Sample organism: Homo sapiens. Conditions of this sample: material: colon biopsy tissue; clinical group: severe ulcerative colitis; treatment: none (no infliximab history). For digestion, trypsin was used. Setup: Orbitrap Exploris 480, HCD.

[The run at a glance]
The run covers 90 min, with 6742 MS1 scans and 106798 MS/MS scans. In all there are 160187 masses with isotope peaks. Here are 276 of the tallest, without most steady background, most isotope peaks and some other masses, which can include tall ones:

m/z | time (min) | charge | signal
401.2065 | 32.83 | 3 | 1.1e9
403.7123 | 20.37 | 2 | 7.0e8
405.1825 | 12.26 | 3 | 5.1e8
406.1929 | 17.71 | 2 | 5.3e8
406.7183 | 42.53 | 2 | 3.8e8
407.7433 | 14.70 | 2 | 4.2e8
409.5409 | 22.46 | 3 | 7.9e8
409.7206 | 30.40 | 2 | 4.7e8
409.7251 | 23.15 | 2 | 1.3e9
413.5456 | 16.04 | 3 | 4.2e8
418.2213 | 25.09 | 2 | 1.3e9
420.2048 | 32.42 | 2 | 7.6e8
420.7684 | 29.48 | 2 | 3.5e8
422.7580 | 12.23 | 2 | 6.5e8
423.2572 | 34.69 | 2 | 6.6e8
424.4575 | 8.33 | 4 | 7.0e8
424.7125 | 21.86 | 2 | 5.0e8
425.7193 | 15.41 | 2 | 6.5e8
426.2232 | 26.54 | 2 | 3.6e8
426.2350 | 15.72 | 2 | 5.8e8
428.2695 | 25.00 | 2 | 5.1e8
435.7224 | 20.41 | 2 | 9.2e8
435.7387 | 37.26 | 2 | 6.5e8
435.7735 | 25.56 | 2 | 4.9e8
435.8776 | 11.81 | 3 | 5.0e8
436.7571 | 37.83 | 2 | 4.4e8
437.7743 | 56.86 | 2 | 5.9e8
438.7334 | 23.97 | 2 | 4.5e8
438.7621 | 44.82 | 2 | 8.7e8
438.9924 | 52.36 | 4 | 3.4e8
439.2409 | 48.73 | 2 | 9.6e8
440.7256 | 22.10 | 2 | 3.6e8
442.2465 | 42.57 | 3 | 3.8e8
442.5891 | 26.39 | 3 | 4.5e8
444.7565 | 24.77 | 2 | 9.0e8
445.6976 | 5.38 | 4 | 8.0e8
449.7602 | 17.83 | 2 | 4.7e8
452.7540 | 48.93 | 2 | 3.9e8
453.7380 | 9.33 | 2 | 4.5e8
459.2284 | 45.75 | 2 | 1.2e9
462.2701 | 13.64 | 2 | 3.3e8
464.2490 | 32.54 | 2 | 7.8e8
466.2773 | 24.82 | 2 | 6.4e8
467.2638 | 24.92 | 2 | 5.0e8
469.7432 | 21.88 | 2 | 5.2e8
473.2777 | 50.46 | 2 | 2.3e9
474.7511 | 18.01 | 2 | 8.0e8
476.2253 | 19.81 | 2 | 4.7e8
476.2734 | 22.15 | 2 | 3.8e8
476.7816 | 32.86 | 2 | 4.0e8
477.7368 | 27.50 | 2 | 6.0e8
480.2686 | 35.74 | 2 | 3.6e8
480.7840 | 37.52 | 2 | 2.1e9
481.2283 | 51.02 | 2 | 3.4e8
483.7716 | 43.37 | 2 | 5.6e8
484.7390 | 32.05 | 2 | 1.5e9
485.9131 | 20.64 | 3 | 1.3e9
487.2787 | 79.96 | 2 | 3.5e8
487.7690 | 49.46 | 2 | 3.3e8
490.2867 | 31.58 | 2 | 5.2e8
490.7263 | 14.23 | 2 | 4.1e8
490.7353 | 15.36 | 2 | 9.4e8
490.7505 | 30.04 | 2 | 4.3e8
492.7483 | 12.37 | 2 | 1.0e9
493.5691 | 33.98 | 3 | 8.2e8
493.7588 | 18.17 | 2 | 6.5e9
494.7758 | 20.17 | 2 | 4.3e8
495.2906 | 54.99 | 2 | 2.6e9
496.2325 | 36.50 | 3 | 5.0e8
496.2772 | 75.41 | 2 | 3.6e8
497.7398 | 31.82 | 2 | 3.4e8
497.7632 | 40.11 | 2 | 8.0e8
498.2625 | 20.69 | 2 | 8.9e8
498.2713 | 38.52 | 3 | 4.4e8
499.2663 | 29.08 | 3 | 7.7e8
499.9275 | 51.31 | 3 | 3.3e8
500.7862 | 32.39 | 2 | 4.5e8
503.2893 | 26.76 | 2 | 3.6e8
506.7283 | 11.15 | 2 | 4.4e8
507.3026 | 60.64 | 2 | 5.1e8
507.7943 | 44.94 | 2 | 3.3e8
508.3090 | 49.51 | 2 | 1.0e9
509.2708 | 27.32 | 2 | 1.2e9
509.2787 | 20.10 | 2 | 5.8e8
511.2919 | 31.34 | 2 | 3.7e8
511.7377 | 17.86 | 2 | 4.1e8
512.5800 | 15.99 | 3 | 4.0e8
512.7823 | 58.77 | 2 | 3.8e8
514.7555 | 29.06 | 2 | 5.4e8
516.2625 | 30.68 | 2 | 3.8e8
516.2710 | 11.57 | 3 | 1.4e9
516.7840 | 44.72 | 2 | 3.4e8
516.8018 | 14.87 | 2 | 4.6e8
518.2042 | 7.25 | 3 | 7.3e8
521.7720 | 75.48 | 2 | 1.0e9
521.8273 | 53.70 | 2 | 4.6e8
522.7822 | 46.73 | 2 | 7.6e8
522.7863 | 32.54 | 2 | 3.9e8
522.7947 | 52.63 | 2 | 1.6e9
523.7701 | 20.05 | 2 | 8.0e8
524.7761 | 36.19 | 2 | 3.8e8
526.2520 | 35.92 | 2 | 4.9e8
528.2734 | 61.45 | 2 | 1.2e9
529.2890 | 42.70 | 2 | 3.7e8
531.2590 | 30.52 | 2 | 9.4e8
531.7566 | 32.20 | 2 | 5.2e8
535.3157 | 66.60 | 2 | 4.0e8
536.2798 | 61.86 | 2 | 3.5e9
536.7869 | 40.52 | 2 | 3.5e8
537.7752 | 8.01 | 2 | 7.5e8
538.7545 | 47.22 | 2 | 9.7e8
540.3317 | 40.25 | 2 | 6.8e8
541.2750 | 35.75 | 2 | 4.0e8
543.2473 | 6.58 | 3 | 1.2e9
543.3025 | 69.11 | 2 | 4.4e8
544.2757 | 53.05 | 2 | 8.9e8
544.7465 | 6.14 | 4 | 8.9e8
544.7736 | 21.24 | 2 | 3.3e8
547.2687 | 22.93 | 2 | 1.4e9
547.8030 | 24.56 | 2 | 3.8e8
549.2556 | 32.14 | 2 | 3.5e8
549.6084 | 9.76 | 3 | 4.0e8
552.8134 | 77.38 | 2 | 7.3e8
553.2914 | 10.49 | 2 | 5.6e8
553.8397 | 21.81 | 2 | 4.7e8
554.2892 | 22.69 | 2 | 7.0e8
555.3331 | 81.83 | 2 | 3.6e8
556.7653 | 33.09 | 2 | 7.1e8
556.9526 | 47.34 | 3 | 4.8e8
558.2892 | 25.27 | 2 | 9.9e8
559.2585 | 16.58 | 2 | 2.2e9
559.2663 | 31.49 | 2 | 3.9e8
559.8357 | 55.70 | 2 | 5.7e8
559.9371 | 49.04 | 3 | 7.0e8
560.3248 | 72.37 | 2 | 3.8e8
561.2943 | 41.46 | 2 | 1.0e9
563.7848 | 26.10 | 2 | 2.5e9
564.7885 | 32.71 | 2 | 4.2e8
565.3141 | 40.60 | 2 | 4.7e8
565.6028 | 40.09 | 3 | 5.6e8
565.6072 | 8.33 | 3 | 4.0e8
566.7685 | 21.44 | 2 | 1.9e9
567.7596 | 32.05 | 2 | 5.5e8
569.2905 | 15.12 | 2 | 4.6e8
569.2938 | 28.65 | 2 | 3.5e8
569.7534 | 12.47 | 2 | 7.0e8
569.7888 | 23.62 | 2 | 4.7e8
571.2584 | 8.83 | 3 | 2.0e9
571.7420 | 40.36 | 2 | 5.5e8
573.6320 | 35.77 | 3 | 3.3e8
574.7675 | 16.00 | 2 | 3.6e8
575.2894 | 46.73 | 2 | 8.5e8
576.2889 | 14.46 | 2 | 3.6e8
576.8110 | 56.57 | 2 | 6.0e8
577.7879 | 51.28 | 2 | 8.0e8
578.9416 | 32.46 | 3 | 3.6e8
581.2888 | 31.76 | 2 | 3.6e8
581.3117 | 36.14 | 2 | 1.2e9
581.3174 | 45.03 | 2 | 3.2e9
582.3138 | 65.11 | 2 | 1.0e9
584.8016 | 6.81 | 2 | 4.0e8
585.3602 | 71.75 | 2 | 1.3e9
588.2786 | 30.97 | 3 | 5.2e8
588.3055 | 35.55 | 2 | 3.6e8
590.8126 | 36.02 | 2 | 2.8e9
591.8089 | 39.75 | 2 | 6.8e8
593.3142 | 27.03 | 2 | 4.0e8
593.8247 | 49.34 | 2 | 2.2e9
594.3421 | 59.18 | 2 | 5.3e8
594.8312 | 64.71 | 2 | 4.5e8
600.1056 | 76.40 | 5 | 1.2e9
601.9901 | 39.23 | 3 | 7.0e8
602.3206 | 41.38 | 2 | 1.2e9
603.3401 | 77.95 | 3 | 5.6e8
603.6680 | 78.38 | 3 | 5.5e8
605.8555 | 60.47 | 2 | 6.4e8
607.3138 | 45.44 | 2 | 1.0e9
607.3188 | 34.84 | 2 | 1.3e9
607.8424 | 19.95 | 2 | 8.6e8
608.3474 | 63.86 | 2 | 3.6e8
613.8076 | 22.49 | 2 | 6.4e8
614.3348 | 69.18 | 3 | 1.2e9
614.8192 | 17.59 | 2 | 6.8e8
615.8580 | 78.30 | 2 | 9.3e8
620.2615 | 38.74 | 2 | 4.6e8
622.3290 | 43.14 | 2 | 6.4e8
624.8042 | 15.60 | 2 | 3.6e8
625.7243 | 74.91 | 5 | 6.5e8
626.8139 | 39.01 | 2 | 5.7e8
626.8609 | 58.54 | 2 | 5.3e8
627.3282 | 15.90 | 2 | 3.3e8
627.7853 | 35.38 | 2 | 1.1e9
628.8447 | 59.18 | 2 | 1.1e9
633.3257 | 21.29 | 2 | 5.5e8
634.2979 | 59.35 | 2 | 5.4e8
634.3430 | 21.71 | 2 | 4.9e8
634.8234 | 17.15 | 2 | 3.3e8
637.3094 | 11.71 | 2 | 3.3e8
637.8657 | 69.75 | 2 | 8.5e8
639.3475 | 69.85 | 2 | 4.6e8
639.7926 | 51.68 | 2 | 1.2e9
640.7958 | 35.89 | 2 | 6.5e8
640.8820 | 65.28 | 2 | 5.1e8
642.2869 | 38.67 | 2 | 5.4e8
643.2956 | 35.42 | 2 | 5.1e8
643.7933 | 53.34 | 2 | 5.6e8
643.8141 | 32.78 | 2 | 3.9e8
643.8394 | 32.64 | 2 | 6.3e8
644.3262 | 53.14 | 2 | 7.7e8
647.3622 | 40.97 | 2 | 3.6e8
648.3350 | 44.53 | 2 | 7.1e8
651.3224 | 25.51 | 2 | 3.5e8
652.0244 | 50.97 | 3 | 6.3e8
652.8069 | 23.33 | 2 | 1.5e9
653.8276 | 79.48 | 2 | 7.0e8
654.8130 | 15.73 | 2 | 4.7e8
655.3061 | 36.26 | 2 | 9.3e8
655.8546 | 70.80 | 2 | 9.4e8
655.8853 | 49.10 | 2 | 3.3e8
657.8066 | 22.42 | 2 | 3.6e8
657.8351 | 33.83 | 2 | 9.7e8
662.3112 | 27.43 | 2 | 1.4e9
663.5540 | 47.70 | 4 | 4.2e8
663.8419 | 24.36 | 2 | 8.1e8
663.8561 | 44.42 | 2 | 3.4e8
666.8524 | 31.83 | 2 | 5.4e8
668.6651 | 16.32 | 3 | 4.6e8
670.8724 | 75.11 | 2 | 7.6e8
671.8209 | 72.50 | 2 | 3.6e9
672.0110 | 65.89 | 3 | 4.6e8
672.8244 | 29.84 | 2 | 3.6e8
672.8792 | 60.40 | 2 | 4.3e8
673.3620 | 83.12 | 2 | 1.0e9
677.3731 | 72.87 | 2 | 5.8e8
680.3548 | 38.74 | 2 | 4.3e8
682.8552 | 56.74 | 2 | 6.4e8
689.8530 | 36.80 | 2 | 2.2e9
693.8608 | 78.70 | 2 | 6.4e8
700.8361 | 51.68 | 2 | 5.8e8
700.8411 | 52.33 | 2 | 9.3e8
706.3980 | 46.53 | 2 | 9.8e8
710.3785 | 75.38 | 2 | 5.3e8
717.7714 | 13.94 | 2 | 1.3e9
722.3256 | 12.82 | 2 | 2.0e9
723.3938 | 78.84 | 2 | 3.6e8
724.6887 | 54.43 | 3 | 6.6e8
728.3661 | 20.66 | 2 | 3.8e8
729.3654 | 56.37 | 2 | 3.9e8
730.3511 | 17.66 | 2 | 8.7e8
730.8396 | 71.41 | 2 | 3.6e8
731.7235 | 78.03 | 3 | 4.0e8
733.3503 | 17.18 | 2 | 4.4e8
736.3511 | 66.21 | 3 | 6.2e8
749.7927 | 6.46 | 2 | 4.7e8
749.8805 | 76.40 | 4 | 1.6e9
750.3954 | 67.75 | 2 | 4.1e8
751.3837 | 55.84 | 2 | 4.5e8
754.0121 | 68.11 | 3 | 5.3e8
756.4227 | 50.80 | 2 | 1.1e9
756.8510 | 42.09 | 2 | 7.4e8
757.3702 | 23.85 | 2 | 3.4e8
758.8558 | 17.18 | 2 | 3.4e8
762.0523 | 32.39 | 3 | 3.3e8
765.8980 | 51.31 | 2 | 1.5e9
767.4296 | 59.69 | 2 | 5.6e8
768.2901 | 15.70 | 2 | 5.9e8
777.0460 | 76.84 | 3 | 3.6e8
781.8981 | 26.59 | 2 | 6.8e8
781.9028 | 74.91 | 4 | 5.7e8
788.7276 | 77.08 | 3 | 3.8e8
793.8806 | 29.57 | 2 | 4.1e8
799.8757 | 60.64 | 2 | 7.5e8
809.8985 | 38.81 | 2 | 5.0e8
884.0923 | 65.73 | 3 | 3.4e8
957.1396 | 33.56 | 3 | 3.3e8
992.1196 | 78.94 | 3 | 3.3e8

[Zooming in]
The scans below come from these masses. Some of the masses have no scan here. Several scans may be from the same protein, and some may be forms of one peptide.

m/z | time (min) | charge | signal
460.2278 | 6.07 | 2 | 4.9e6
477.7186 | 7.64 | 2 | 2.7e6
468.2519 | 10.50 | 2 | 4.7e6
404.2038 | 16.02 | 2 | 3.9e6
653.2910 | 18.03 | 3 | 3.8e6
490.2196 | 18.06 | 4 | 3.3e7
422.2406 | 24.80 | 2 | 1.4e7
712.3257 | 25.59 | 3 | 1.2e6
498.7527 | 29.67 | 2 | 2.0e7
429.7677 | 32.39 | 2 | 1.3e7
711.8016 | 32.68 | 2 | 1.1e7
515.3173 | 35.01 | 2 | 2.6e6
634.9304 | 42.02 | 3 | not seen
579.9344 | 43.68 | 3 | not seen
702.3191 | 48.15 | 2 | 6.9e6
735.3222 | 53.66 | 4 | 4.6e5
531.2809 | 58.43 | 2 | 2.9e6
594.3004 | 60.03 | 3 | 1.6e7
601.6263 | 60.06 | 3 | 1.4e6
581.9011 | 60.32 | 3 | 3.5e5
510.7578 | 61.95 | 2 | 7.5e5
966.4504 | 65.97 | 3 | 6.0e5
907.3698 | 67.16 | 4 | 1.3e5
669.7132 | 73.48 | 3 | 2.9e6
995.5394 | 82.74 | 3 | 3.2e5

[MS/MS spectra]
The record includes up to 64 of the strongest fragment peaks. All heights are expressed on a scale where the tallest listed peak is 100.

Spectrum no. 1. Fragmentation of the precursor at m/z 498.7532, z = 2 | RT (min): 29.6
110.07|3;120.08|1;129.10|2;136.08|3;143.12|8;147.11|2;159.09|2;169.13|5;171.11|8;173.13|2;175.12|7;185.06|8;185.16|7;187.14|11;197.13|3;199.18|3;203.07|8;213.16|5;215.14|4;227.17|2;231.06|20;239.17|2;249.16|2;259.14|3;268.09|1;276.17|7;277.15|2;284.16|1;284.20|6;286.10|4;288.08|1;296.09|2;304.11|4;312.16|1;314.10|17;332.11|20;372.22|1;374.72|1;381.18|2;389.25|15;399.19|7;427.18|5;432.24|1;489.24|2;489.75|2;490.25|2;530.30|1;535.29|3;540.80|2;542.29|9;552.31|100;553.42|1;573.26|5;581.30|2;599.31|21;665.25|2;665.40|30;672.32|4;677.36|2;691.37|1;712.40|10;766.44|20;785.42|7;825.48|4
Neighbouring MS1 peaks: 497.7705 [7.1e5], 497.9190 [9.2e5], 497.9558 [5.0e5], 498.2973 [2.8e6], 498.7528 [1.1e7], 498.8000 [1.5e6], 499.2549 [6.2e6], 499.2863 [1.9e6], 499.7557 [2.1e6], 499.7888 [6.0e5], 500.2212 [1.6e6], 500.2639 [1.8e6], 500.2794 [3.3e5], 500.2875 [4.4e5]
Peak identities: y1 +R = 175.12 | y2 +T = 276.17 | y3 +L = 389.25 | y4 +Y = 552.31 | y5 +I = 665.40 | y6 +T = 766.44 | b2 +DD = 231.06 | b3 +T = 332.11 | y2-NH3 = 259.14 | y3-NH3 = 372.22 | y4-NH3 = 535.29 | y6-H2O^2 = 374.72 | y7-H2O^2 = 432.24 | b3-H2O = 314.10 | b4-H2O = 427.18 | a2 = 203.07 | a3 = 304.11 | precursor-H2O^2 = 489.75 | int TI-CO = 187.14 | int TI-H2O = 197.13 | int TI = 215.14 | int IY-CO = 249.16 | int IY = 277.15 | imm Y = 136.08
Proposed sequence: DDTIYLTR, 99%
Probable co-eluting peptide: AVILGPPGSGK/2 at m/z 498.30, with y1 = 147.11 | b2 = 171.11 | b3 = 284.20 | y6 = 542.29 | y7 = 599.31 | y8 = 712.40 | y9 = 825.48

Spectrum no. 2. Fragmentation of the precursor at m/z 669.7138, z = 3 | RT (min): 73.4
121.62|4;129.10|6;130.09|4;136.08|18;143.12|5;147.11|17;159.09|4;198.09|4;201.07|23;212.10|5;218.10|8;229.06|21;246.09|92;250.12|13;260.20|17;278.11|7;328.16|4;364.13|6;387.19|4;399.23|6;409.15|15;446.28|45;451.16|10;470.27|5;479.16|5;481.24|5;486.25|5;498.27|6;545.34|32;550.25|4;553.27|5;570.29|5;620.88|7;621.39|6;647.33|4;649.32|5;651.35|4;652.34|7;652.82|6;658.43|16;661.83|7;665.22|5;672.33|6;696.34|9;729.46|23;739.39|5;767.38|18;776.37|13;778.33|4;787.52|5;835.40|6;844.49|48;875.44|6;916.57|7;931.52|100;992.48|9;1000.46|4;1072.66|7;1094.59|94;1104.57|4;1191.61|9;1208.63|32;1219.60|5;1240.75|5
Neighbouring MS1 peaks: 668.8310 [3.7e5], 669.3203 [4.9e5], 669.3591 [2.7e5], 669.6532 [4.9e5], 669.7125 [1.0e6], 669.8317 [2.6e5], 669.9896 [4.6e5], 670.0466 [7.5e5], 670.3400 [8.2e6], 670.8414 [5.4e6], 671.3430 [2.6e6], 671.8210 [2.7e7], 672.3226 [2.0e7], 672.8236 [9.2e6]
Peak identities: y1 +K = 147.11 | y2 +I = 260.20 | y7 = 787.52 | y8 +E = 916.57 | y10 +GV = 1072.66 | y12 +PA = 1240.75 | y12^2 = 620.88 | b7 = 696.34 | b8 +A = 767.38 | b11 +PAG = 992.48 | y1-H2O = 129.10 | y1-NH3 = 130.09 | a8 = 739.39
Proposed sequence: RGPGQAEAPAGVESILLTIK, 90%
Probable co-eluting peptide: MNYSDAIVWLK/2 at m/z 670.34, with b2 = 246.09 | b3 = 409.15 | y3 = 446.28 | y4 = 545.34 | y5 = 658.43 | y6 = 729.46 | y7 = 844.49 | y8 = 931.52 | y9 = 1094.59 | y10 = 1208.63

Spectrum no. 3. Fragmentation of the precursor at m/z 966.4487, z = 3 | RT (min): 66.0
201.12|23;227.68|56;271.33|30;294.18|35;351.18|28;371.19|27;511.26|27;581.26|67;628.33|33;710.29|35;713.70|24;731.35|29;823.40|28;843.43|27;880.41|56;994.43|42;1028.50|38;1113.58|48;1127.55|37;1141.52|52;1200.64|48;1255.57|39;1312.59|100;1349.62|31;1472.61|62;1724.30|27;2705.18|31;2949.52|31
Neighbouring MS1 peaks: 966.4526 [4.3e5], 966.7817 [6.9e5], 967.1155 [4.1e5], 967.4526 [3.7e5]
Peak identities: y2 +FK = 294.18 | y5 +GDD = 581.26 | y6 +E = 710.29 | y8 +GL = 880.41 | y9 +N = 994.43 | y10 +F = 1141.52 | y11 +N = 1255.57 | y12 +G = 1312.59 | y13 +C(cam) = 1472.61 | b2 +VT = 201.12 | b6 = 628.33 | b8 +SQ = 843.43 | b10 +GQ = 1028.50
Proposed sequence: VTLDQASQGQVQGLC(cam)GNFNGLEGDDFK, 99%

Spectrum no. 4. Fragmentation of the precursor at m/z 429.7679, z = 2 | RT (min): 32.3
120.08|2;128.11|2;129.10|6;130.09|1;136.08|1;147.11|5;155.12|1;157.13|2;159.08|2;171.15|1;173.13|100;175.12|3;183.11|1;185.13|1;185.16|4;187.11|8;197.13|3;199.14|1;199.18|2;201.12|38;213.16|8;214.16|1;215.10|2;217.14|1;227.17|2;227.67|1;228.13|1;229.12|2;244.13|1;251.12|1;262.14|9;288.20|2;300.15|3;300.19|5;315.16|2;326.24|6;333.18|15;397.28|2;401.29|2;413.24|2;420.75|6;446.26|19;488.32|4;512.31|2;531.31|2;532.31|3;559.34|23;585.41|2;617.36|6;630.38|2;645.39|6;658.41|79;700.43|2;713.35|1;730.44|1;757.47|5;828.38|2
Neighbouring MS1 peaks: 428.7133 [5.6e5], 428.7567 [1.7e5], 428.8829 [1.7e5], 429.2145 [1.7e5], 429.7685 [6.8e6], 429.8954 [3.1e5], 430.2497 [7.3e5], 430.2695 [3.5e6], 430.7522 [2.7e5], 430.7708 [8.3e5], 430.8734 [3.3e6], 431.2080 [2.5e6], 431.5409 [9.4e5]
Peak identities: y1 +K = 147.11 | y2 +D = 262.14 | y3 +A = 333.18 | y4 +L = 446.26 | y5 +L = 559.34 | y6 +V = 658.41 | b2 +TV = 201.12 | b3 +V = 300.19 | y1-H2O = 129.10 | y1-NH3 = 130.09 | y2-H2O = 244.13 | y3-H2O = 315.16 | b2-H2O = 183.11 | a2 = 173.13 | int LA-CO = 157.13 | int VV-CO = 171.15 | int LA = 185.13 | int VL-CO = 185.16 | int VV = 199.14 | int LL-CO = 199.18 | int VL = 213.16 | int LL = 227.17 | int LAD = 300.15 | int VLL = 326.24 | int VLLA = 397.28 | int LLAD = 413.24
Proposed sequence: TVVLLADK, 99%

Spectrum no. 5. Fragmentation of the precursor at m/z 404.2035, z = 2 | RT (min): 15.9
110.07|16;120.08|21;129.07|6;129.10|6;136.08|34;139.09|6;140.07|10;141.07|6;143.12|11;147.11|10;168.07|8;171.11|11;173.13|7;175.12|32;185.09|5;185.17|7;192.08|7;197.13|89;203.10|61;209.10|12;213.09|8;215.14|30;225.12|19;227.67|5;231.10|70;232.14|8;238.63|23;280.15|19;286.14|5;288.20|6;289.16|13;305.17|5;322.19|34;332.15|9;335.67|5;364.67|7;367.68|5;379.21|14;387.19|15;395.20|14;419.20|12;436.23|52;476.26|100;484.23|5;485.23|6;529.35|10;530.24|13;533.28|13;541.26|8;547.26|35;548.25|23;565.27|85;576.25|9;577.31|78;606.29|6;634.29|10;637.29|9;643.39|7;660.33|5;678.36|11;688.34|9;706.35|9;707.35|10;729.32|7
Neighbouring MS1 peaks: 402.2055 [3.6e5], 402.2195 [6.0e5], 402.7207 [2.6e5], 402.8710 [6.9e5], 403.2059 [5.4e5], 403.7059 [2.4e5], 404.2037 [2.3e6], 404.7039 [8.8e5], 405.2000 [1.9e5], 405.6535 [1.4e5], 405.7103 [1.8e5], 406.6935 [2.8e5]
Peak identities: y1 +R = 175.12 | y2 +G = 232.14 | y3 +F = 379.21 | y4 +P = 476.26 | y4^2 = 238.63 | y5 +T = 577.31 | y5^2 = 289.16 | y6 +E = 706.35 | b2 +TE = 231.10 | y5-H2O^2 = 280.15 | y6-H2O = 688.34 | b2-H2O = 213.09 | a2 = 203.10 | precursor-H2O^2 = 395.20 | imm F = 120.08
Proposed sequence: TETPFGR, 99%

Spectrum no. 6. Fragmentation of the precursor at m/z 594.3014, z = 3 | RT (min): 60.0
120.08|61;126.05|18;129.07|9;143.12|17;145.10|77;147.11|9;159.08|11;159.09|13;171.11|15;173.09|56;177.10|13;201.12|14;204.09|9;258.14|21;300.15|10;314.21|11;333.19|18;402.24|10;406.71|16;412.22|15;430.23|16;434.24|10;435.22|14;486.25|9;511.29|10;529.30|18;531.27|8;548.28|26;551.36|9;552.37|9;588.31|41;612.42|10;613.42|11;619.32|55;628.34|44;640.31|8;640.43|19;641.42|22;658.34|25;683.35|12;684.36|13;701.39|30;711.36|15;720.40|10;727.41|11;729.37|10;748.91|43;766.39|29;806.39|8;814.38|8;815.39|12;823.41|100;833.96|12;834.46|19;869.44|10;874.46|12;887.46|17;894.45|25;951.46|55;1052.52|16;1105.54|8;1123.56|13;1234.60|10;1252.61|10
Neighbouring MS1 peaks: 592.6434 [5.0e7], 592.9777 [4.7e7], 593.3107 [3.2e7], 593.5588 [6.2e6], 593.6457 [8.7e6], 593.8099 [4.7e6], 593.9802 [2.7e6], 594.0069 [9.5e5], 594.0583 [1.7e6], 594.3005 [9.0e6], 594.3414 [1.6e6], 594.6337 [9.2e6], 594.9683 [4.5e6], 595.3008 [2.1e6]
Peak identities: y1 +K = 147.11 | y2 +W = 333.19 | y3 +T = 434.24 | y4 +N = 548.28 | y5 +A = 619.32 | y6 +F = 766.39 | y7 +G = 823.41 | y8 +A = 894.45 | y9 +G = 951.46 | y10 +T = 1052.52 | y11 +A = 1123.56 | y12 +E = 1252.61 | b2 +TA = 173.09 | b5 +SGL = 430.23 | b6 +V = 529.30 | b7 +E = 658.34 | b8 +A = 729.37 | b10 +TG = 887.46 | y7-NH3 = 806.39 | y11-H2O = 1105.54 | y12-H2O = 1234.60 | b5-H2O = 412.22 | b6-H2O = 511.29 | b8-H2O = 711.36 | b10-H2O = 869.44 | a2 = 145.10 | a5 = 402.24 | precursor-H2O^3 = 588.31 | int GA = 129.07 | int GL-CO = 143.12 | int AS = 159.08 | int GL = 171.11 | int SGL = 258.14 | int VEA = 300.15 | imm F = 120.08 | imm W = 159.09
Proposed sequence: TASGLVEATGAGFANTWK, 99%

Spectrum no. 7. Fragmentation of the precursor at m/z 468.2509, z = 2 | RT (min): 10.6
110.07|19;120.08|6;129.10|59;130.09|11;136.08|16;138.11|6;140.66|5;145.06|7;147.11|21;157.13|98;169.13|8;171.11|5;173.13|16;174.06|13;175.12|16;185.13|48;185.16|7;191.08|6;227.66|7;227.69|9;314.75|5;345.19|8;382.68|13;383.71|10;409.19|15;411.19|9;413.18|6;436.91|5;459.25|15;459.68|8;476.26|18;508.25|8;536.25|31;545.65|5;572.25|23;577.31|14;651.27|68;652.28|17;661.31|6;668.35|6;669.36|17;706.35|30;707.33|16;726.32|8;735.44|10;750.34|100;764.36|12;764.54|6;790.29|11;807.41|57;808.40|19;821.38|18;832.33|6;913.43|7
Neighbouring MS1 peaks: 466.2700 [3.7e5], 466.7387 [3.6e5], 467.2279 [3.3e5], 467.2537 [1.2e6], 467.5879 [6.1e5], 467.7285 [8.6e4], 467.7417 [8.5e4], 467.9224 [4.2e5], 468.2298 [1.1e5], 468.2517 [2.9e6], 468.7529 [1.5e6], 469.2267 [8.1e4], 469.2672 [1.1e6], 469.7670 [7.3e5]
Compared with scan 5, the neutral mass is about 128.09 Da heavier. The peaks in common include that scan's y1, y4, y5 and y6.
Peak identities: y1 +R = 175.12 | y4 +PFG = 476.26 | y5 +T = 577.31 | y6 +E = 706.35 | y7 +T = 807.41 | precursor-H2O^2 = 459.25 | imm F = 120.08
Proposed sequence: KTETPFGR, 99%

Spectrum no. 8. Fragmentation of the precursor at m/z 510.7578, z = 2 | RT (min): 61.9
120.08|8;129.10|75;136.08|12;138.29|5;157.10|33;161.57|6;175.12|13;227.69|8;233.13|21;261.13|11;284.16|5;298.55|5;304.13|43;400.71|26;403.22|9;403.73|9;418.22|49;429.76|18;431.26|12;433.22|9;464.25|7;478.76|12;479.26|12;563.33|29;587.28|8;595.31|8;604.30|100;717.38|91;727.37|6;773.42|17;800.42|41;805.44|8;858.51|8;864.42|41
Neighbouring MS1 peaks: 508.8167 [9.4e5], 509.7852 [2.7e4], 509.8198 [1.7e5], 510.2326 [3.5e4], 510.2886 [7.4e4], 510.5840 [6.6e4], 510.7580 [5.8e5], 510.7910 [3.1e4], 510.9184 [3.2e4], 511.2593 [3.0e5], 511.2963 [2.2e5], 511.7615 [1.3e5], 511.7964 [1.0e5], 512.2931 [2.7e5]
Peak identities: y1 +R = 175.12 | y3 +GW = 418.22 | y4 +W = 604.30 | y5 +L = 717.38 | y6 +M(ox) = 864.42 | b2 +GV = 157.10 | b3 +M(ox) = 304.13 | y4-NH3 = 587.28 | y6-CH4SO = 800.42 | a2 = 129.10 | precursor-CH4SO^2 = 478.76 | int M(ox)L-CO = 233.13 | int M(ox)L = 261.13 | precursor-CH4SO^2+i = 479.26
Proposed sequence: GVM(ox)LWGWR, 99%

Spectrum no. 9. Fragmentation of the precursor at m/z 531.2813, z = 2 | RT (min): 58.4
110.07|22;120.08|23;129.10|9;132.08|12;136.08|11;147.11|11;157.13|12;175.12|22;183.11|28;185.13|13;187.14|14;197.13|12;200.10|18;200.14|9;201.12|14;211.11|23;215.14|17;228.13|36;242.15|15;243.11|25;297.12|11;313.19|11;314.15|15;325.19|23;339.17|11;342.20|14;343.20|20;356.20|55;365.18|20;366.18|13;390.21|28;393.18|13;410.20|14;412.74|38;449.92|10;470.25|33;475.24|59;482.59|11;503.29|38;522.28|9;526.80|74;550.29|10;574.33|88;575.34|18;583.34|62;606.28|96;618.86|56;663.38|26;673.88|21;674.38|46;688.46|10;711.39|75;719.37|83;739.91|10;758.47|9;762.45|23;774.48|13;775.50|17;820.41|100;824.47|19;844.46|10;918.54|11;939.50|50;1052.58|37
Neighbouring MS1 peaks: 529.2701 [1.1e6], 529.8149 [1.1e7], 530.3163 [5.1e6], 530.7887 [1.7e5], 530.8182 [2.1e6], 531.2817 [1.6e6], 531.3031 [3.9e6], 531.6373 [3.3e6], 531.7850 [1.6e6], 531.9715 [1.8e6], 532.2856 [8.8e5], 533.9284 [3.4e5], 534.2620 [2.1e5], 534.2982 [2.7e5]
Peak identities: y1 +R = 175.12 | y3 +WN = 475.24 | y4 +M = 606.28 | y5 +L = 719.37 | y6 +T = 820.41 | b3 +AGL = 242.15 | b4 +T = 343.20 | b4-H2O = 325.19 | precursor-H2O^2 = 522.28
Proposed sequence: AGLTLMWNR, 99%
Probable co-eluting peptide: LNQALLDLHALGSAR/3 at m/z 531.30, with b2 = 228.13 | y4 = 390.21 | y6 = 574.33 | y7 = 711.39 | y8 = 824.47 | y9 = 939.50 | y10 = 1052.58

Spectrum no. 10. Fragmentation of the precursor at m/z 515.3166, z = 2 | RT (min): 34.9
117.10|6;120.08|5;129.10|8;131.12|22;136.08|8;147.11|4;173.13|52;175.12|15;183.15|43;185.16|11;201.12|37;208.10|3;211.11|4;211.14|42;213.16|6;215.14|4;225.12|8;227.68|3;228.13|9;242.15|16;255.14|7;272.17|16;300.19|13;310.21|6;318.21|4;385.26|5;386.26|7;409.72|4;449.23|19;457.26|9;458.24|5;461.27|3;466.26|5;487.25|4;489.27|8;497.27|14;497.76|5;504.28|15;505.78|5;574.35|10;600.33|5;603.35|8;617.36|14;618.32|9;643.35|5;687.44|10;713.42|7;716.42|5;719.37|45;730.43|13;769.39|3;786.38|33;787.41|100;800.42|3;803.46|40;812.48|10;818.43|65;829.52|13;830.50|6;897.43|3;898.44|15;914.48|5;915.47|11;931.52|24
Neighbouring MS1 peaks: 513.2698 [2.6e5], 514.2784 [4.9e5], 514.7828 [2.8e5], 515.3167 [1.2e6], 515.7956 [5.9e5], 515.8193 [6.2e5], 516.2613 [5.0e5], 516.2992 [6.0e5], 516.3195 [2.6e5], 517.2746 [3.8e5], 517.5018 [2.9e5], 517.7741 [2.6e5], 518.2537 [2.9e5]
Relative to scan 4, the neutral mass is about 171.10 Da heavier. Shared peaks include scan 4's b2, b3 and y1. Moved by the same mass: that scan's y3 to 504.28 (y4 here), y4 to 617.36 (y5 here), y5 to 730.43 (y6 here), y6 to 829.52 (y7 here).
Peak identities: y1 +K = 147.11 | y2 +K(carb) = 318.21 | y4 +AD = 504.28 | y5 +L = 617.36 | y6 +L = 730.43 | y7 +V = 829.52 | b2 +TV = 201.12 | b3 +V = 300.19 | y1-H2O = 129.10 | y4-NH3 = 487.25 | y5-NH3 = 600.33 | y6-NH3 = 713.42 | y7-NH3 = 812.48 | a2 = 173.13
Proposed sequence: TVVLLADK(carb)K, 90%

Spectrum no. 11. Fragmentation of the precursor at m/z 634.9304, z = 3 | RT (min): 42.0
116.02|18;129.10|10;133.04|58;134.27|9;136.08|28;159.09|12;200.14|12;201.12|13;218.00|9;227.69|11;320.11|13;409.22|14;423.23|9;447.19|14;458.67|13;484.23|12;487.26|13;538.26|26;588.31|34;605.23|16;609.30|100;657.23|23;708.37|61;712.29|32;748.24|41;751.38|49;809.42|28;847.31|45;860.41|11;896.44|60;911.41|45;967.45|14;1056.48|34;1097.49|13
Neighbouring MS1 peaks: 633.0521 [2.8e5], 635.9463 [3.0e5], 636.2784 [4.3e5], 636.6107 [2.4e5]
Peak identities: y3 +FSR = 409.22 | y4 +E = 538.26 | y5 +A = 609.30 | y6 +V = 708.37 | y7 +T = 809.42 | y8 +S = 896.44 | y9 +C(cam) = 1056.48 | b7 = 748.24 | b8 +V = 847.31 | a1 = 133.04 | int TV = 201.12
Proposed sequence: C(cam)PGGDTC(cam)VC(cam)STVAEFSR, 99%

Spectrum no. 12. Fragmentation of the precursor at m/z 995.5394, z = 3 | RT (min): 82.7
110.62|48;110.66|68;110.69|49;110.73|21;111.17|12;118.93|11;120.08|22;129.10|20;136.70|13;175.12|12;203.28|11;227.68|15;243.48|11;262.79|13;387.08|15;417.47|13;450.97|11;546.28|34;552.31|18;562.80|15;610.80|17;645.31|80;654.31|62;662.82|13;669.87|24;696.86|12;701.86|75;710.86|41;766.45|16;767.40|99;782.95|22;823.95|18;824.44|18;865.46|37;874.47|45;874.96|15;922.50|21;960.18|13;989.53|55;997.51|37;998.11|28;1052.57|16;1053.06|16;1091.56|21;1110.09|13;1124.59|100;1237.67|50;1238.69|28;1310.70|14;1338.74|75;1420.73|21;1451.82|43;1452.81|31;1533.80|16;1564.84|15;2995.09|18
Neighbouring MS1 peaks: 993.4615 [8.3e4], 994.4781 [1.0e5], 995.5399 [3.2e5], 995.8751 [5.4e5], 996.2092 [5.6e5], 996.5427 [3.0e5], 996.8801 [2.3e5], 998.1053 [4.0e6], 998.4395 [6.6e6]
Relative to scan 1, this peptide measures about 1988.10 Da heavier. The peaks in common include scan 1's y1, y4 and y6.
Peak identities: y1 +R = 175.12 | y4 +YLT = 552.31 | y6 +TI = 766.45 | y9 +KDD = 1124.59 | y9^2 = 562.80 | y10 +I = 1237.67 | y11 +T = 1338.74 | y11^2 = 669.87 | y12 +L = 1451.82 | y13^2 +L = 782.95 | b12 = 1091.56 | b12^2 = 546.28 | b13^2 +E = 610.80 | b14^2 +S = 654.31 | b15 +I = 1420.73 | b15^2 = 710.86 | b16 +L = 1533.80 | b16^2 = 767.40 | b17^2 +L = 823.95 | b18^2 +T = 874.47 | b21^2 +IKD = 1052.57 | b22^2 +D = 1110.09 | b14-H2O^2 = 645.31 | b15-H2O^2 = 701.86 | b18-H2O^2 = 865.46 | b19-NH3^2 = 922.50 | precursor-H2O^3 = 989.53
Proposed sequence: RGPGQAEAPAGVESILLTIKDDTIYLTR, 90%

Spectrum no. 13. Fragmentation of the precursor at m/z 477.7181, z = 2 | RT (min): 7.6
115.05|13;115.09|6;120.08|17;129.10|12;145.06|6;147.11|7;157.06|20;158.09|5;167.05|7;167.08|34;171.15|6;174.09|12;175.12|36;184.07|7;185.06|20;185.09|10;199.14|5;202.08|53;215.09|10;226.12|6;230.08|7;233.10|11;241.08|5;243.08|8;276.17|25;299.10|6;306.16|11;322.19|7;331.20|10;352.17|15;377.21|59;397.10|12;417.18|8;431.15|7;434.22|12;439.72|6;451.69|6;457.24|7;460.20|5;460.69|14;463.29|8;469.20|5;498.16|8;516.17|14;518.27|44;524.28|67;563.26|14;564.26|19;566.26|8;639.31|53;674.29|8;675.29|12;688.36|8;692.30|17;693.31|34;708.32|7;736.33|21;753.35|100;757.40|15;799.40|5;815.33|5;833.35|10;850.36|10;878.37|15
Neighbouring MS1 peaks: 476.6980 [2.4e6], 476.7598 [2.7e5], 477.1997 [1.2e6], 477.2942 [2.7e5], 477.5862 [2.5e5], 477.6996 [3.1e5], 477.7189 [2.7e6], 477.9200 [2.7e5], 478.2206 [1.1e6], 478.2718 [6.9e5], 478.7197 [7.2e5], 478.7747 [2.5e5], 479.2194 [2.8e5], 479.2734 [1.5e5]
Peak identities: y1 +R = 175.12 | y2 +T = 276.17 | y3 +T = 377.21 | y4 +F = 524.28 | y5 +D = 639.31 | y6 +N = 753.35 | b2 +SN = 202.08 | b4 +ND = 431.15 | y1-NH3 = 158.09 | y6-NH3 = 736.33 | b2-H2O = 184.07 | b2-NH3 = 185.06 | b3-NH3 = 299.10 | a2 = 174.09 | precursor-NH3^2 = 469.20 | int ND = 230.08 | imm F = 120.08
Proposed sequence: SNNDFTTR, 99%

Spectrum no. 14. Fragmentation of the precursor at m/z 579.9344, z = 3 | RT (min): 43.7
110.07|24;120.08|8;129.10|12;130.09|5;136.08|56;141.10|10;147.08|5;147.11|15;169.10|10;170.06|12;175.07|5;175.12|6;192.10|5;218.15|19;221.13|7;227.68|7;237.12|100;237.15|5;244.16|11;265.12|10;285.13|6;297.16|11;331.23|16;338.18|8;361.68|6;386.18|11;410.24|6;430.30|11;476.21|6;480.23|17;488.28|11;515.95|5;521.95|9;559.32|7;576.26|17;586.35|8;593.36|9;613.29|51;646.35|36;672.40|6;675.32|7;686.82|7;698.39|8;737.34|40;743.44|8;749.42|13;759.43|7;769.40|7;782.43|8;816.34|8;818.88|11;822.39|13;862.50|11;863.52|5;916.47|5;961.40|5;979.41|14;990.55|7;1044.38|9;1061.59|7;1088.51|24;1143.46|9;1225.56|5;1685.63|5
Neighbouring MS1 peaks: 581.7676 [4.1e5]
Peak identities: y1 +K = 147.11 | y2 +A = 218.15 | y3 +L = 331.23 | y4 +V = 430.30 | y5 +Y = 593.36 | y9 = 1088.51 | y10 +H = 1225.56 | y10^2 = 613.29 | y11^2 +F = 686.82 | y12^2 +T = 737.34 | y13^2 +Y = 818.88 | b2 +TY = 265.12 | y1-H2O = 129.10 | y1-NH3 = 130.09 | a2 = 237.12 | int FH = 285.13 | int TFH = 386.18 | imm H = 110.07 | imm F = 120.08 | imm Y = 136.08
Proposed sequence: TYTFHGDC(cam)YYVLAK, 99%

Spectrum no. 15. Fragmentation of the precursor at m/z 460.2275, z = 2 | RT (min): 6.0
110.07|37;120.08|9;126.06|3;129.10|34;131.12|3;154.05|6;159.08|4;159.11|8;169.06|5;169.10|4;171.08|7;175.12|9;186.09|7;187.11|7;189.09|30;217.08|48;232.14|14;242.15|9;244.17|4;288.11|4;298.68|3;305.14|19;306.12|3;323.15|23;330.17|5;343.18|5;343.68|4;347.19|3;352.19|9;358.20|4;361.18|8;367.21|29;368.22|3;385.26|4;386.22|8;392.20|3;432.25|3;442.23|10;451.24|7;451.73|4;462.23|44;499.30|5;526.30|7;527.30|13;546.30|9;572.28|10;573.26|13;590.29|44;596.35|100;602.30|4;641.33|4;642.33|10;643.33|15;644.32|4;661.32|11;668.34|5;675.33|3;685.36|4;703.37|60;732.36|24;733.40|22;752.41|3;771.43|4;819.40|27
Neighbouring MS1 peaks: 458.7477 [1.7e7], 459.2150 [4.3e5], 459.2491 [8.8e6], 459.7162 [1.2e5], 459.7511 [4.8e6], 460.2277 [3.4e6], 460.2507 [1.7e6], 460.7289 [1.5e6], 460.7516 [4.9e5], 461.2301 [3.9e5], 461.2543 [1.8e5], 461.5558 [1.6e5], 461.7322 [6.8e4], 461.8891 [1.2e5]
Peak identities: y1 +R = 175.12 | y2 +G = 232.14 | y3 +E = 361.18 | y4 +T = 462.23 | y5 +Q = 590.29 | y6 +L = 703.37 | y6^2 = 352.19 | b2 +SE = 217.08 | b3 +L = 330.17 | y5-H2O = 572.28 | y5-NH3 = 573.26 | y6-H2O = 685.36 | y6-H2O^2 = 343.18 | y6-NH3^2 = 343.68 | a2 = 189.09
Proposed sequence: SELQTEGR, 99%

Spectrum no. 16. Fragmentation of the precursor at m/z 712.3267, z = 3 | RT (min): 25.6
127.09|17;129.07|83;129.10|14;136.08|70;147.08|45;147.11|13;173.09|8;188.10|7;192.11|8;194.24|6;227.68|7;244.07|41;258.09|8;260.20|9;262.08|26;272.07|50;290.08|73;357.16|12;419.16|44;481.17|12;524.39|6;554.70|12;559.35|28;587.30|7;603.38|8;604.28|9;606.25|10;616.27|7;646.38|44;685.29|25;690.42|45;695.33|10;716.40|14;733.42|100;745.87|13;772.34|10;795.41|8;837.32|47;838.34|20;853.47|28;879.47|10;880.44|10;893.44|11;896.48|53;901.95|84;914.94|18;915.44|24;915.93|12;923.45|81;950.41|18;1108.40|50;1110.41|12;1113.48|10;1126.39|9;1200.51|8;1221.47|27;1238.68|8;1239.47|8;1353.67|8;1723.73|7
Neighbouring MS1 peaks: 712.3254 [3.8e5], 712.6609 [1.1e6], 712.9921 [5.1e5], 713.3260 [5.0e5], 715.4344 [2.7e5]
Peak identities: y1 +K = 147.11 | y2 +I = 260.20 | y5 +GAK(carb) = 559.35 | y6 +S = 646.38 | y7 +S = 733.42 | y8 +Y = 896.48 | y16^2 = 923.45 | b2 +EC(cam) = 290.08 | b9 = 1126.39 | b10 +L = 1239.47 | y1-H2O = 129.10 | b2-H2O = 272.07 | b9-H2O = 1108.40 | b9-H2O^2 = 554.70 | b10-H2O = 1221.47 | a2 = 262.08 | int GA = 129.07 | int C(cam)P = 258.09 | int PC(cam)V = 357.16 | imm Y = 136.08
Proposed sequence: EC(cam)PC(cam)VHNNDLYSSGAK(carb)IK, 40%

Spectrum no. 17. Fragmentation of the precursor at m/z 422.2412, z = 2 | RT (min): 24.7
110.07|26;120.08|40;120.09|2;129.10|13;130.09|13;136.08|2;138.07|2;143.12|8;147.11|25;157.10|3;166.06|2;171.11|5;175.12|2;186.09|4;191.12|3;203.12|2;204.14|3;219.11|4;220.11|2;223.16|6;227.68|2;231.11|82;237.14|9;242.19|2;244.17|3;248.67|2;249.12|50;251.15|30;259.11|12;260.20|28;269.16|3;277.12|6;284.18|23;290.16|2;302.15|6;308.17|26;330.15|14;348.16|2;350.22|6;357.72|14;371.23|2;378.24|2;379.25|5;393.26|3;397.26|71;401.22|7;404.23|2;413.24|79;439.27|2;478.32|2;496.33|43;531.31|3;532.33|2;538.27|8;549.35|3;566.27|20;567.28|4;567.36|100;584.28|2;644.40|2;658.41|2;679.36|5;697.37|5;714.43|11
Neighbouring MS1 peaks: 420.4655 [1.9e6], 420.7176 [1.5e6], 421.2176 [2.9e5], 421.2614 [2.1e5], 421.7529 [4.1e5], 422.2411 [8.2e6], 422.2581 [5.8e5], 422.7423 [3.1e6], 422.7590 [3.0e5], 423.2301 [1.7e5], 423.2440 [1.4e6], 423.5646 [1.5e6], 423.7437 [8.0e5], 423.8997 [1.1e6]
Peak identities: y1 +K = 147.11 | y2 +L = 260.20 | y3 +H = 397.26 | y4 +V = 496.33 | y4^2 = 248.67 | y5 +A = 567.36 | y5^2 = 284.18 | y6 +F = 714.43 | y6^2 = 357.72 | b2 +EF = 277.12 | b3 +A = 348.16 | b5 +VH = 584.28 | b6 +L = 697.37 | y1-H2O = 129.10 | y1-NH3 = 130.09 | y2-H2O = 242.19 | y3-H2O = 379.25 | b2-H2O = 259.11 | b3-H2O = 330.15 | b5-H2O = 566.27 | b6-H2O = 679.36 | a2 = 249.12 | precursor-H2O^2 = 413.24 | int AV-CO = 143.12 | int AV = 171.11 | int FA-CO = 191.12 | int FA = 219.11 | int HL-CO = 223.16 | int VH = 237.14 | int HL = 251.15 | int AVH = 308.17 | int VHL = 350.22 | imm H = 110.07 | imm F = 120.08
Proposed sequence: EFAVHLK, 99%

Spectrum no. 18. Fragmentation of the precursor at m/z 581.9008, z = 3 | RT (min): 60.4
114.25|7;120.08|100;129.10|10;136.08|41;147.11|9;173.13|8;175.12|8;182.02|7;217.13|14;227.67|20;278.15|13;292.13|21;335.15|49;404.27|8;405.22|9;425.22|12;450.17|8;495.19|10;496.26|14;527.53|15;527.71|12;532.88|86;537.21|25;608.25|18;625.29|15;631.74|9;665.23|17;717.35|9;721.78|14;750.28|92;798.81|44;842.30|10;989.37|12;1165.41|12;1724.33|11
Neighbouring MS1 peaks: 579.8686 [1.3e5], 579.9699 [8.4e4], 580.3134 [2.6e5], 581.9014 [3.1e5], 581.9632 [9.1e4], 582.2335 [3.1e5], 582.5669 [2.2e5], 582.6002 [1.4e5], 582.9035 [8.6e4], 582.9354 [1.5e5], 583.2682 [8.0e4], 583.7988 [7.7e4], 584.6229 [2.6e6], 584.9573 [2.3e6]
Peak identities: y1 +R = 175.12 | y2 +C(cam) = 335.15 | y3 +D = 450.17 | y4 +S = 537.21 | y5 +A = 608.25 | y10^2 = 665.23 | y11^2 +L = 721.78 | y12^2 +G = 750.28 | y13^2 +P = 798.81 | y13^3 = 532.88 | b8 = 989.37 | a2 = 217.13 | imm F = 120.08 | imm Y = 136.08
Proposed sequence: FPGLC(cam)DYNFASDC(cam)R and a sodium ion in place of a proton (+21.982 Da), position not fixed by the fragments, 90%

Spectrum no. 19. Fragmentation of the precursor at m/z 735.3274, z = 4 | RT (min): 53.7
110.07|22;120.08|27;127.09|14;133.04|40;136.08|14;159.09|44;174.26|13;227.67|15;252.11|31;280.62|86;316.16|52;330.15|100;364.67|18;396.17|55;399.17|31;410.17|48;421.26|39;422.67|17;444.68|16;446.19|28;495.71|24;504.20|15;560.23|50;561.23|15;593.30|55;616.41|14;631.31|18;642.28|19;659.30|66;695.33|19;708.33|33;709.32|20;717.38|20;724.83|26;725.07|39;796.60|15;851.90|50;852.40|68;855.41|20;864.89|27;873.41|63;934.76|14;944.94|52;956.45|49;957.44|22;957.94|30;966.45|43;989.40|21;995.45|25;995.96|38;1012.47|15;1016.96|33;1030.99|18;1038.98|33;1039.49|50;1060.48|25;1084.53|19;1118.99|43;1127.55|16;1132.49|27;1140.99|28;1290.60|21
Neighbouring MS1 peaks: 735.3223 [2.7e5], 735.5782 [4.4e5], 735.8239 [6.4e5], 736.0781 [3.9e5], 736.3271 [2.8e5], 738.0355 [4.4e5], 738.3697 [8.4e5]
Peak identities: y3 +VFR = 421.26 | y5 +GD = 593.30 | y6 +D = 708.33 | y7 +F = 855.41 | y8 +T = 956.45 | y9 +K(carb) = 1127.55 | y10 +Y = 1290.60 | y14^2 = 873.41 | y15^2 +W = 966.45 | y16^2 +T = 1016.96 | y17^2 +S = 1060.48 | b2 +NH = 252.11 | b4 +GH = 446.19 | b5 +N = 560.23 | b5^2 = 280.62 | b6 +V = 659.30 | b6^2 = 330.15 | b7^2 +C(cam) = 410.17 | b9^2 +ST = 504.20 | y14-NH3^2 = 864.89 | y15-H2O^2 = 957.44 | y15-NH3^2 = 957.94 | b6-NH3 = 642.28 | b8-H2O^2 = 444.68 | b9-H2O = 989.40 | b9-NH3^2 = 495.71 | a6 = 631.31 | int NFH = 399.17 | imm H = 110.07 | imm F = 120.08 | imm C(cam) = 133.04 | imm Y = 136.08 | imm W = 159.09
Proposed sequence: NHGHNVC(cam)STWGNFHYK(carb)TFDGDVFR, 90%

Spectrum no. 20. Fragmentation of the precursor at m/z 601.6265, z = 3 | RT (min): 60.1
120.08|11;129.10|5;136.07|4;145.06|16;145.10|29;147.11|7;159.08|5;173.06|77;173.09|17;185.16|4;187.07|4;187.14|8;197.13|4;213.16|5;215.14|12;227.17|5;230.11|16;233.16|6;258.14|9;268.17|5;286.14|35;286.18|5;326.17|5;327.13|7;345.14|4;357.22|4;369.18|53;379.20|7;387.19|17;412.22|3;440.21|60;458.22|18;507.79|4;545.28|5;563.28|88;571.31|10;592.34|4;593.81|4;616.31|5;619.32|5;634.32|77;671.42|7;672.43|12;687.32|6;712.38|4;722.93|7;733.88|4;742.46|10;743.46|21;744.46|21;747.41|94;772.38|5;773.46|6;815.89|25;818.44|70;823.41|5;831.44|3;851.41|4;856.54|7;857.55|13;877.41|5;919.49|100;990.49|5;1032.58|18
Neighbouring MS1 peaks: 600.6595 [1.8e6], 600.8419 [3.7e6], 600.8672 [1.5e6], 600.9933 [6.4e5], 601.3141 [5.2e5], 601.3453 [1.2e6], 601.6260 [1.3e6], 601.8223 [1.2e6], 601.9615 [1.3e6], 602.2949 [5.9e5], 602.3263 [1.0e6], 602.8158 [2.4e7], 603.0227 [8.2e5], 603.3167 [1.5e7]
Peak identities: y1 +K = 147.11 | y5 = 619.32 | y7 +GF = 823.41 | y13^2 = 687.32 | y15^2 +GL = 772.38 | y16^2 +S = 815.89 | y17^2 +A = 851.41 | b2 +TA = 173.09 | y1-H2O = 129.10 | y8-NH3 = 877.41 | b5-H2O = 412.22 | a2 = 145.10 | imm F = 120.08
Proposed sequence: TASGLVEATGAGFANTWK + a sodium ion in place of a proton (+21.982 Da) (site open), 40%

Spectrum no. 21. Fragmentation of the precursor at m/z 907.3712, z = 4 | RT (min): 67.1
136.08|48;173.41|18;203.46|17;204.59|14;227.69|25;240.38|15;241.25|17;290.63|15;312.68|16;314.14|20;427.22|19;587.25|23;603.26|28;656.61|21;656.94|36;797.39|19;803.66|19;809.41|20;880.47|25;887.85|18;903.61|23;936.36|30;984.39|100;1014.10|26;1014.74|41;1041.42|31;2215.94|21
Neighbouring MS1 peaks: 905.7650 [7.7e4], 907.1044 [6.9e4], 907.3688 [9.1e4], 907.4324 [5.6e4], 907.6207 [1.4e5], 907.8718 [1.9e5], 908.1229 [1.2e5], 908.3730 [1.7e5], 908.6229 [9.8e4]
Peak identities: y5 = 603.26 | y15^2 = 984.39 | y15^3 = 656.61 | y16^2 +N = 1041.42 | y23^3 = 1014.10 | b3 +TPD = 314.14 | b4 +L = 427.22 | b5 +C(cam) = 587.25 | b7 +PI = 797.39 | imm Y = 136.08
Proposed sequence: TPDLC(cam)PIFC(cam)DYYNPPHEC(cam)EWHYEPC(cam)GNR, 90%

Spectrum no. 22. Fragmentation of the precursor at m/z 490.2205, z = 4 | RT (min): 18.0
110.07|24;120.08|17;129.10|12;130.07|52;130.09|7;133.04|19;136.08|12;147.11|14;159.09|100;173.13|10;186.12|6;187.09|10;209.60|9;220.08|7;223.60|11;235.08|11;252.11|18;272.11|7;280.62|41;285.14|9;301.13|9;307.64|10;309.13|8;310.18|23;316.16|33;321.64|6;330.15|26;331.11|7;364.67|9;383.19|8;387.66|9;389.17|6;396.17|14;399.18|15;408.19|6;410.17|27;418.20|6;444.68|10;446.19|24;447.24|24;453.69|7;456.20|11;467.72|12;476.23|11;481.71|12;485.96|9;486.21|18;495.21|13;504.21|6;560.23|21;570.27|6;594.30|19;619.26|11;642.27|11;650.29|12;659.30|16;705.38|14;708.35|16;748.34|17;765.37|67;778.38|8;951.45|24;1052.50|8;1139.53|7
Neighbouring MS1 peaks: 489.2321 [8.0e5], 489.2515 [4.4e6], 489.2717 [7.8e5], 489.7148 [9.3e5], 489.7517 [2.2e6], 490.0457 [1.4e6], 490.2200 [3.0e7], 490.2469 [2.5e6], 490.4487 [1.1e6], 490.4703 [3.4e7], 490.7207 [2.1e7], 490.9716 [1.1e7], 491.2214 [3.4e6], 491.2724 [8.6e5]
Relative to scan 19, the neutral mass is about 980.43 Da lighter. Recurring here: that scan's b2, b4, b5, b5^2, b6, b6^2, b7^2 and b9^2. Shifted by that mass, divided by the ion's charge: scan 19's y10 to 310.18 (y2 here), y14^2 to 383.19 (y6^2 here), y15^2 to 476.23 (y7^2 here), y17^2 to 570.27 (y9^2 here).
Peak identities: y1 +K = 147.11 | y2 +Y = 310.18 | y3 +H = 447.24 | y4 +F = 594.30 | y5 +N = 708.35 | y6 +G = 765.37 | y6^2 = 383.19 | y7 +W = 951.45 | y7^2 = 476.23 | y8 +T = 1052.50 | y9 +S = 1139.53 | y9^2 = 570.27 | y10^2 +C(cam) = 650.29 | b2 +NH = 252.11 | b3 +G = 309.13 | b4 +H = 446.19 | b4^2 = 223.60 | b5 +N = 560.23 | b5^2 = 280.62 | b6 +V = 659.30 | b6^2 = 330.15 | b7^2 +C(cam) = 410.17 | b8^2 +S = 453.69 | b9^2 +T = 504.21 | y1-H2O = 129.10 | y1-NH3 = 130.09 | y6-NH3 = 748.34 | y7-NH3^2 = 467.72 | b2-NH3 = 235.08 | b5-NH3^2 = 272.11 | b6-NH3 = 642.27 | b6-NH3^2 = 321.64 | b8-H2O^2 = 444.68 | b9-H2O^2 = 495.21 | a4 = 418.20 | precursor-NH3^4 = 485.96 | int FH = 285.14 | int HY = 301.13 | int NFH = 399.18 | int GNFH = 456.20 | imm H = 110.07 | imm F = 120.08 | imm C(cam) = 133.04 | imm Y = 136.08 | imm W = 159.09
Proposed sequence: NHGHNVC(cam)STWGNFHYK, 99%

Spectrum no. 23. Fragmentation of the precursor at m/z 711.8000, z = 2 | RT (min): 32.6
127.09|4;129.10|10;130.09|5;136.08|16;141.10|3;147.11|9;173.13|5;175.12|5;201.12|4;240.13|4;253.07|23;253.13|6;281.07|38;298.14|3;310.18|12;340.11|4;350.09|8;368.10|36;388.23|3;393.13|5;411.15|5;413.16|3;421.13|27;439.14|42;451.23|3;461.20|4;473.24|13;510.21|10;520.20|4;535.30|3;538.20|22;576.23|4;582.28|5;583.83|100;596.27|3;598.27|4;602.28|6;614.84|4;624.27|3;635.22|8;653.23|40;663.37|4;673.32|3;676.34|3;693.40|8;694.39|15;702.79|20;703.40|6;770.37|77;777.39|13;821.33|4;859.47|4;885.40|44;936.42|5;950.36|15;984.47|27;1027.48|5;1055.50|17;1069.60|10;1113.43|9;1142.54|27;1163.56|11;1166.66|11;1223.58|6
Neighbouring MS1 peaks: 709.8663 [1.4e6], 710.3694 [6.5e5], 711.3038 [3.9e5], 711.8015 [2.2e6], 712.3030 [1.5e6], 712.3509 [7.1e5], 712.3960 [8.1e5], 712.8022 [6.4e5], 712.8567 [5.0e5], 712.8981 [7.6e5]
Peak identities: y1 +K = 147.11 | y2 +Y = 310.18 | y3 +Y = 473.24 | y4 +E = 602.28 | y5 +A = 673.32 | y6 +P = 770.37 | y7 +D = 885.40 | y8 +V = 984.47 | y9 +A = 1055.50 | y10 +S = 1142.54 | b2 +C(pyrocam)H = 281.07 | b3 +S = 368.10 | b4 +A = 439.14 | b5 +V = 538.20 | b6 +D = 653.23 | b8 +PA = 821.33 | b9 +E = 950.36 | b10 +Y = 1113.43 | y1-H2O = 129.10 | y1-NH3 = 130.09 | b3-H2O = 350.09 | b4-H2O = 421.13 | b5-H2O = 520.20 | b6-H2O = 635.22 | a2 = 253.07 | a3 = 340.11 | a4 = 411.15 | a5 = 510.21 | precursor-H2O^2 = 702.79 | int PAE = 298.14 | int DPAE = 413.16 | int PAEY = 461.20 | int PAEYY = 624.27 | imm Y = 136.08
Proposed sequence: C(pyrocam)HSAVDPAEYYK, 75%

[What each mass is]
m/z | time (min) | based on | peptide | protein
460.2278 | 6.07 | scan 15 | SELQTEGR | MUC2
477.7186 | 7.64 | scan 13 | SNNDFTTR | MUC2
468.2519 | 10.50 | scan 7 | KTETPFGR | MUC2
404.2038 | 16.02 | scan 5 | TETPFGR | MUC2
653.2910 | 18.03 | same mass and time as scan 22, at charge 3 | NHGHNVC(cam)STWGNFHYK | MUC2
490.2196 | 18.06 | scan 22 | NHGHNVC(cam)STWGNFHYK | MUC2
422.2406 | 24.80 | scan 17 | EFAVHLK | MUC2
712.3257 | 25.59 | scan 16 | EC(cam)PC(cam)VHNNDLYSSGAK(carb)IK (only a guess) | MUC2, if the peptide is right
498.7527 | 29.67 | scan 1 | DDTIYLTR | MUC2
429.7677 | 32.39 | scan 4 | TVVLLADK | MUC2
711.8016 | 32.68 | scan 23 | C(pyrocam)HSAVDPAEYYK (uncertain) | MUC2, if the peptide is right
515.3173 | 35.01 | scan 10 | TVVLLADK(carb)K | MUC2
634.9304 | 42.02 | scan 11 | C(cam)PGGDTC(cam)VC(cam)STVAEFSR | MUC2
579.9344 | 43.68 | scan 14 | TYTFHGDC(cam)YYVLAK | MUC2
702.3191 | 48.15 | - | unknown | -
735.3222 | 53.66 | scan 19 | NHGHNVC(cam)STWGNFHYK(carb)TFDGDVFR | MUC2
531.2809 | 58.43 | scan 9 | AGLTLMWNR | MUC2
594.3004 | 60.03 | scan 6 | TASGLVEATGAGFANTWK | MUC2
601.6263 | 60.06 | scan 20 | TASGLVEATGAGFANTWK, carrying a sodium ion in place of a proton (+21.982 Da) at an undetermined site (only a guess) | MUC2, if the peptide is right
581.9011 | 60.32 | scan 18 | FPGLC(cam)DYNFASDC(cam)R with a sodium ion in place of a proton (+21.982 Da); the site is not settled | MUC2
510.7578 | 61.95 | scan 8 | GVM(ox)LWGWR | MUC2
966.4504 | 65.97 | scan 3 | VTLDQASQGQVQGLC(cam)GNFNGLEGDDFK | MUC2
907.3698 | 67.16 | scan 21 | TPDLC(cam)PIFC(cam)DYYNPPHEC(cam)EWHYEPC(cam)GNR | MUC2
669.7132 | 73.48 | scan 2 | RGPGQAEAPAGVESILLTIK | MUC2
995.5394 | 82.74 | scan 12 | RGPGQAEAPAGVESILLTIKDDTIYLTR | MUC2

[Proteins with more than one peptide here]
- Scans 1, 2, 3, 4, 5, 6, 7, 8, 9, 10, 11, 12, 13, 14, 15, 17, 18, 19, 21 and 22: 20 peptides of Mucin-2 (MUC2, Q02817). These scans cover residues 21-28, 31-68, 73-107, 141-149, 257-273, 406-419, 446-454, 514-558, 593-600, 643-650, 999-1006 and 1113-1140 of its 5289 residues. Scans 16, 20 and 23 may belong here too.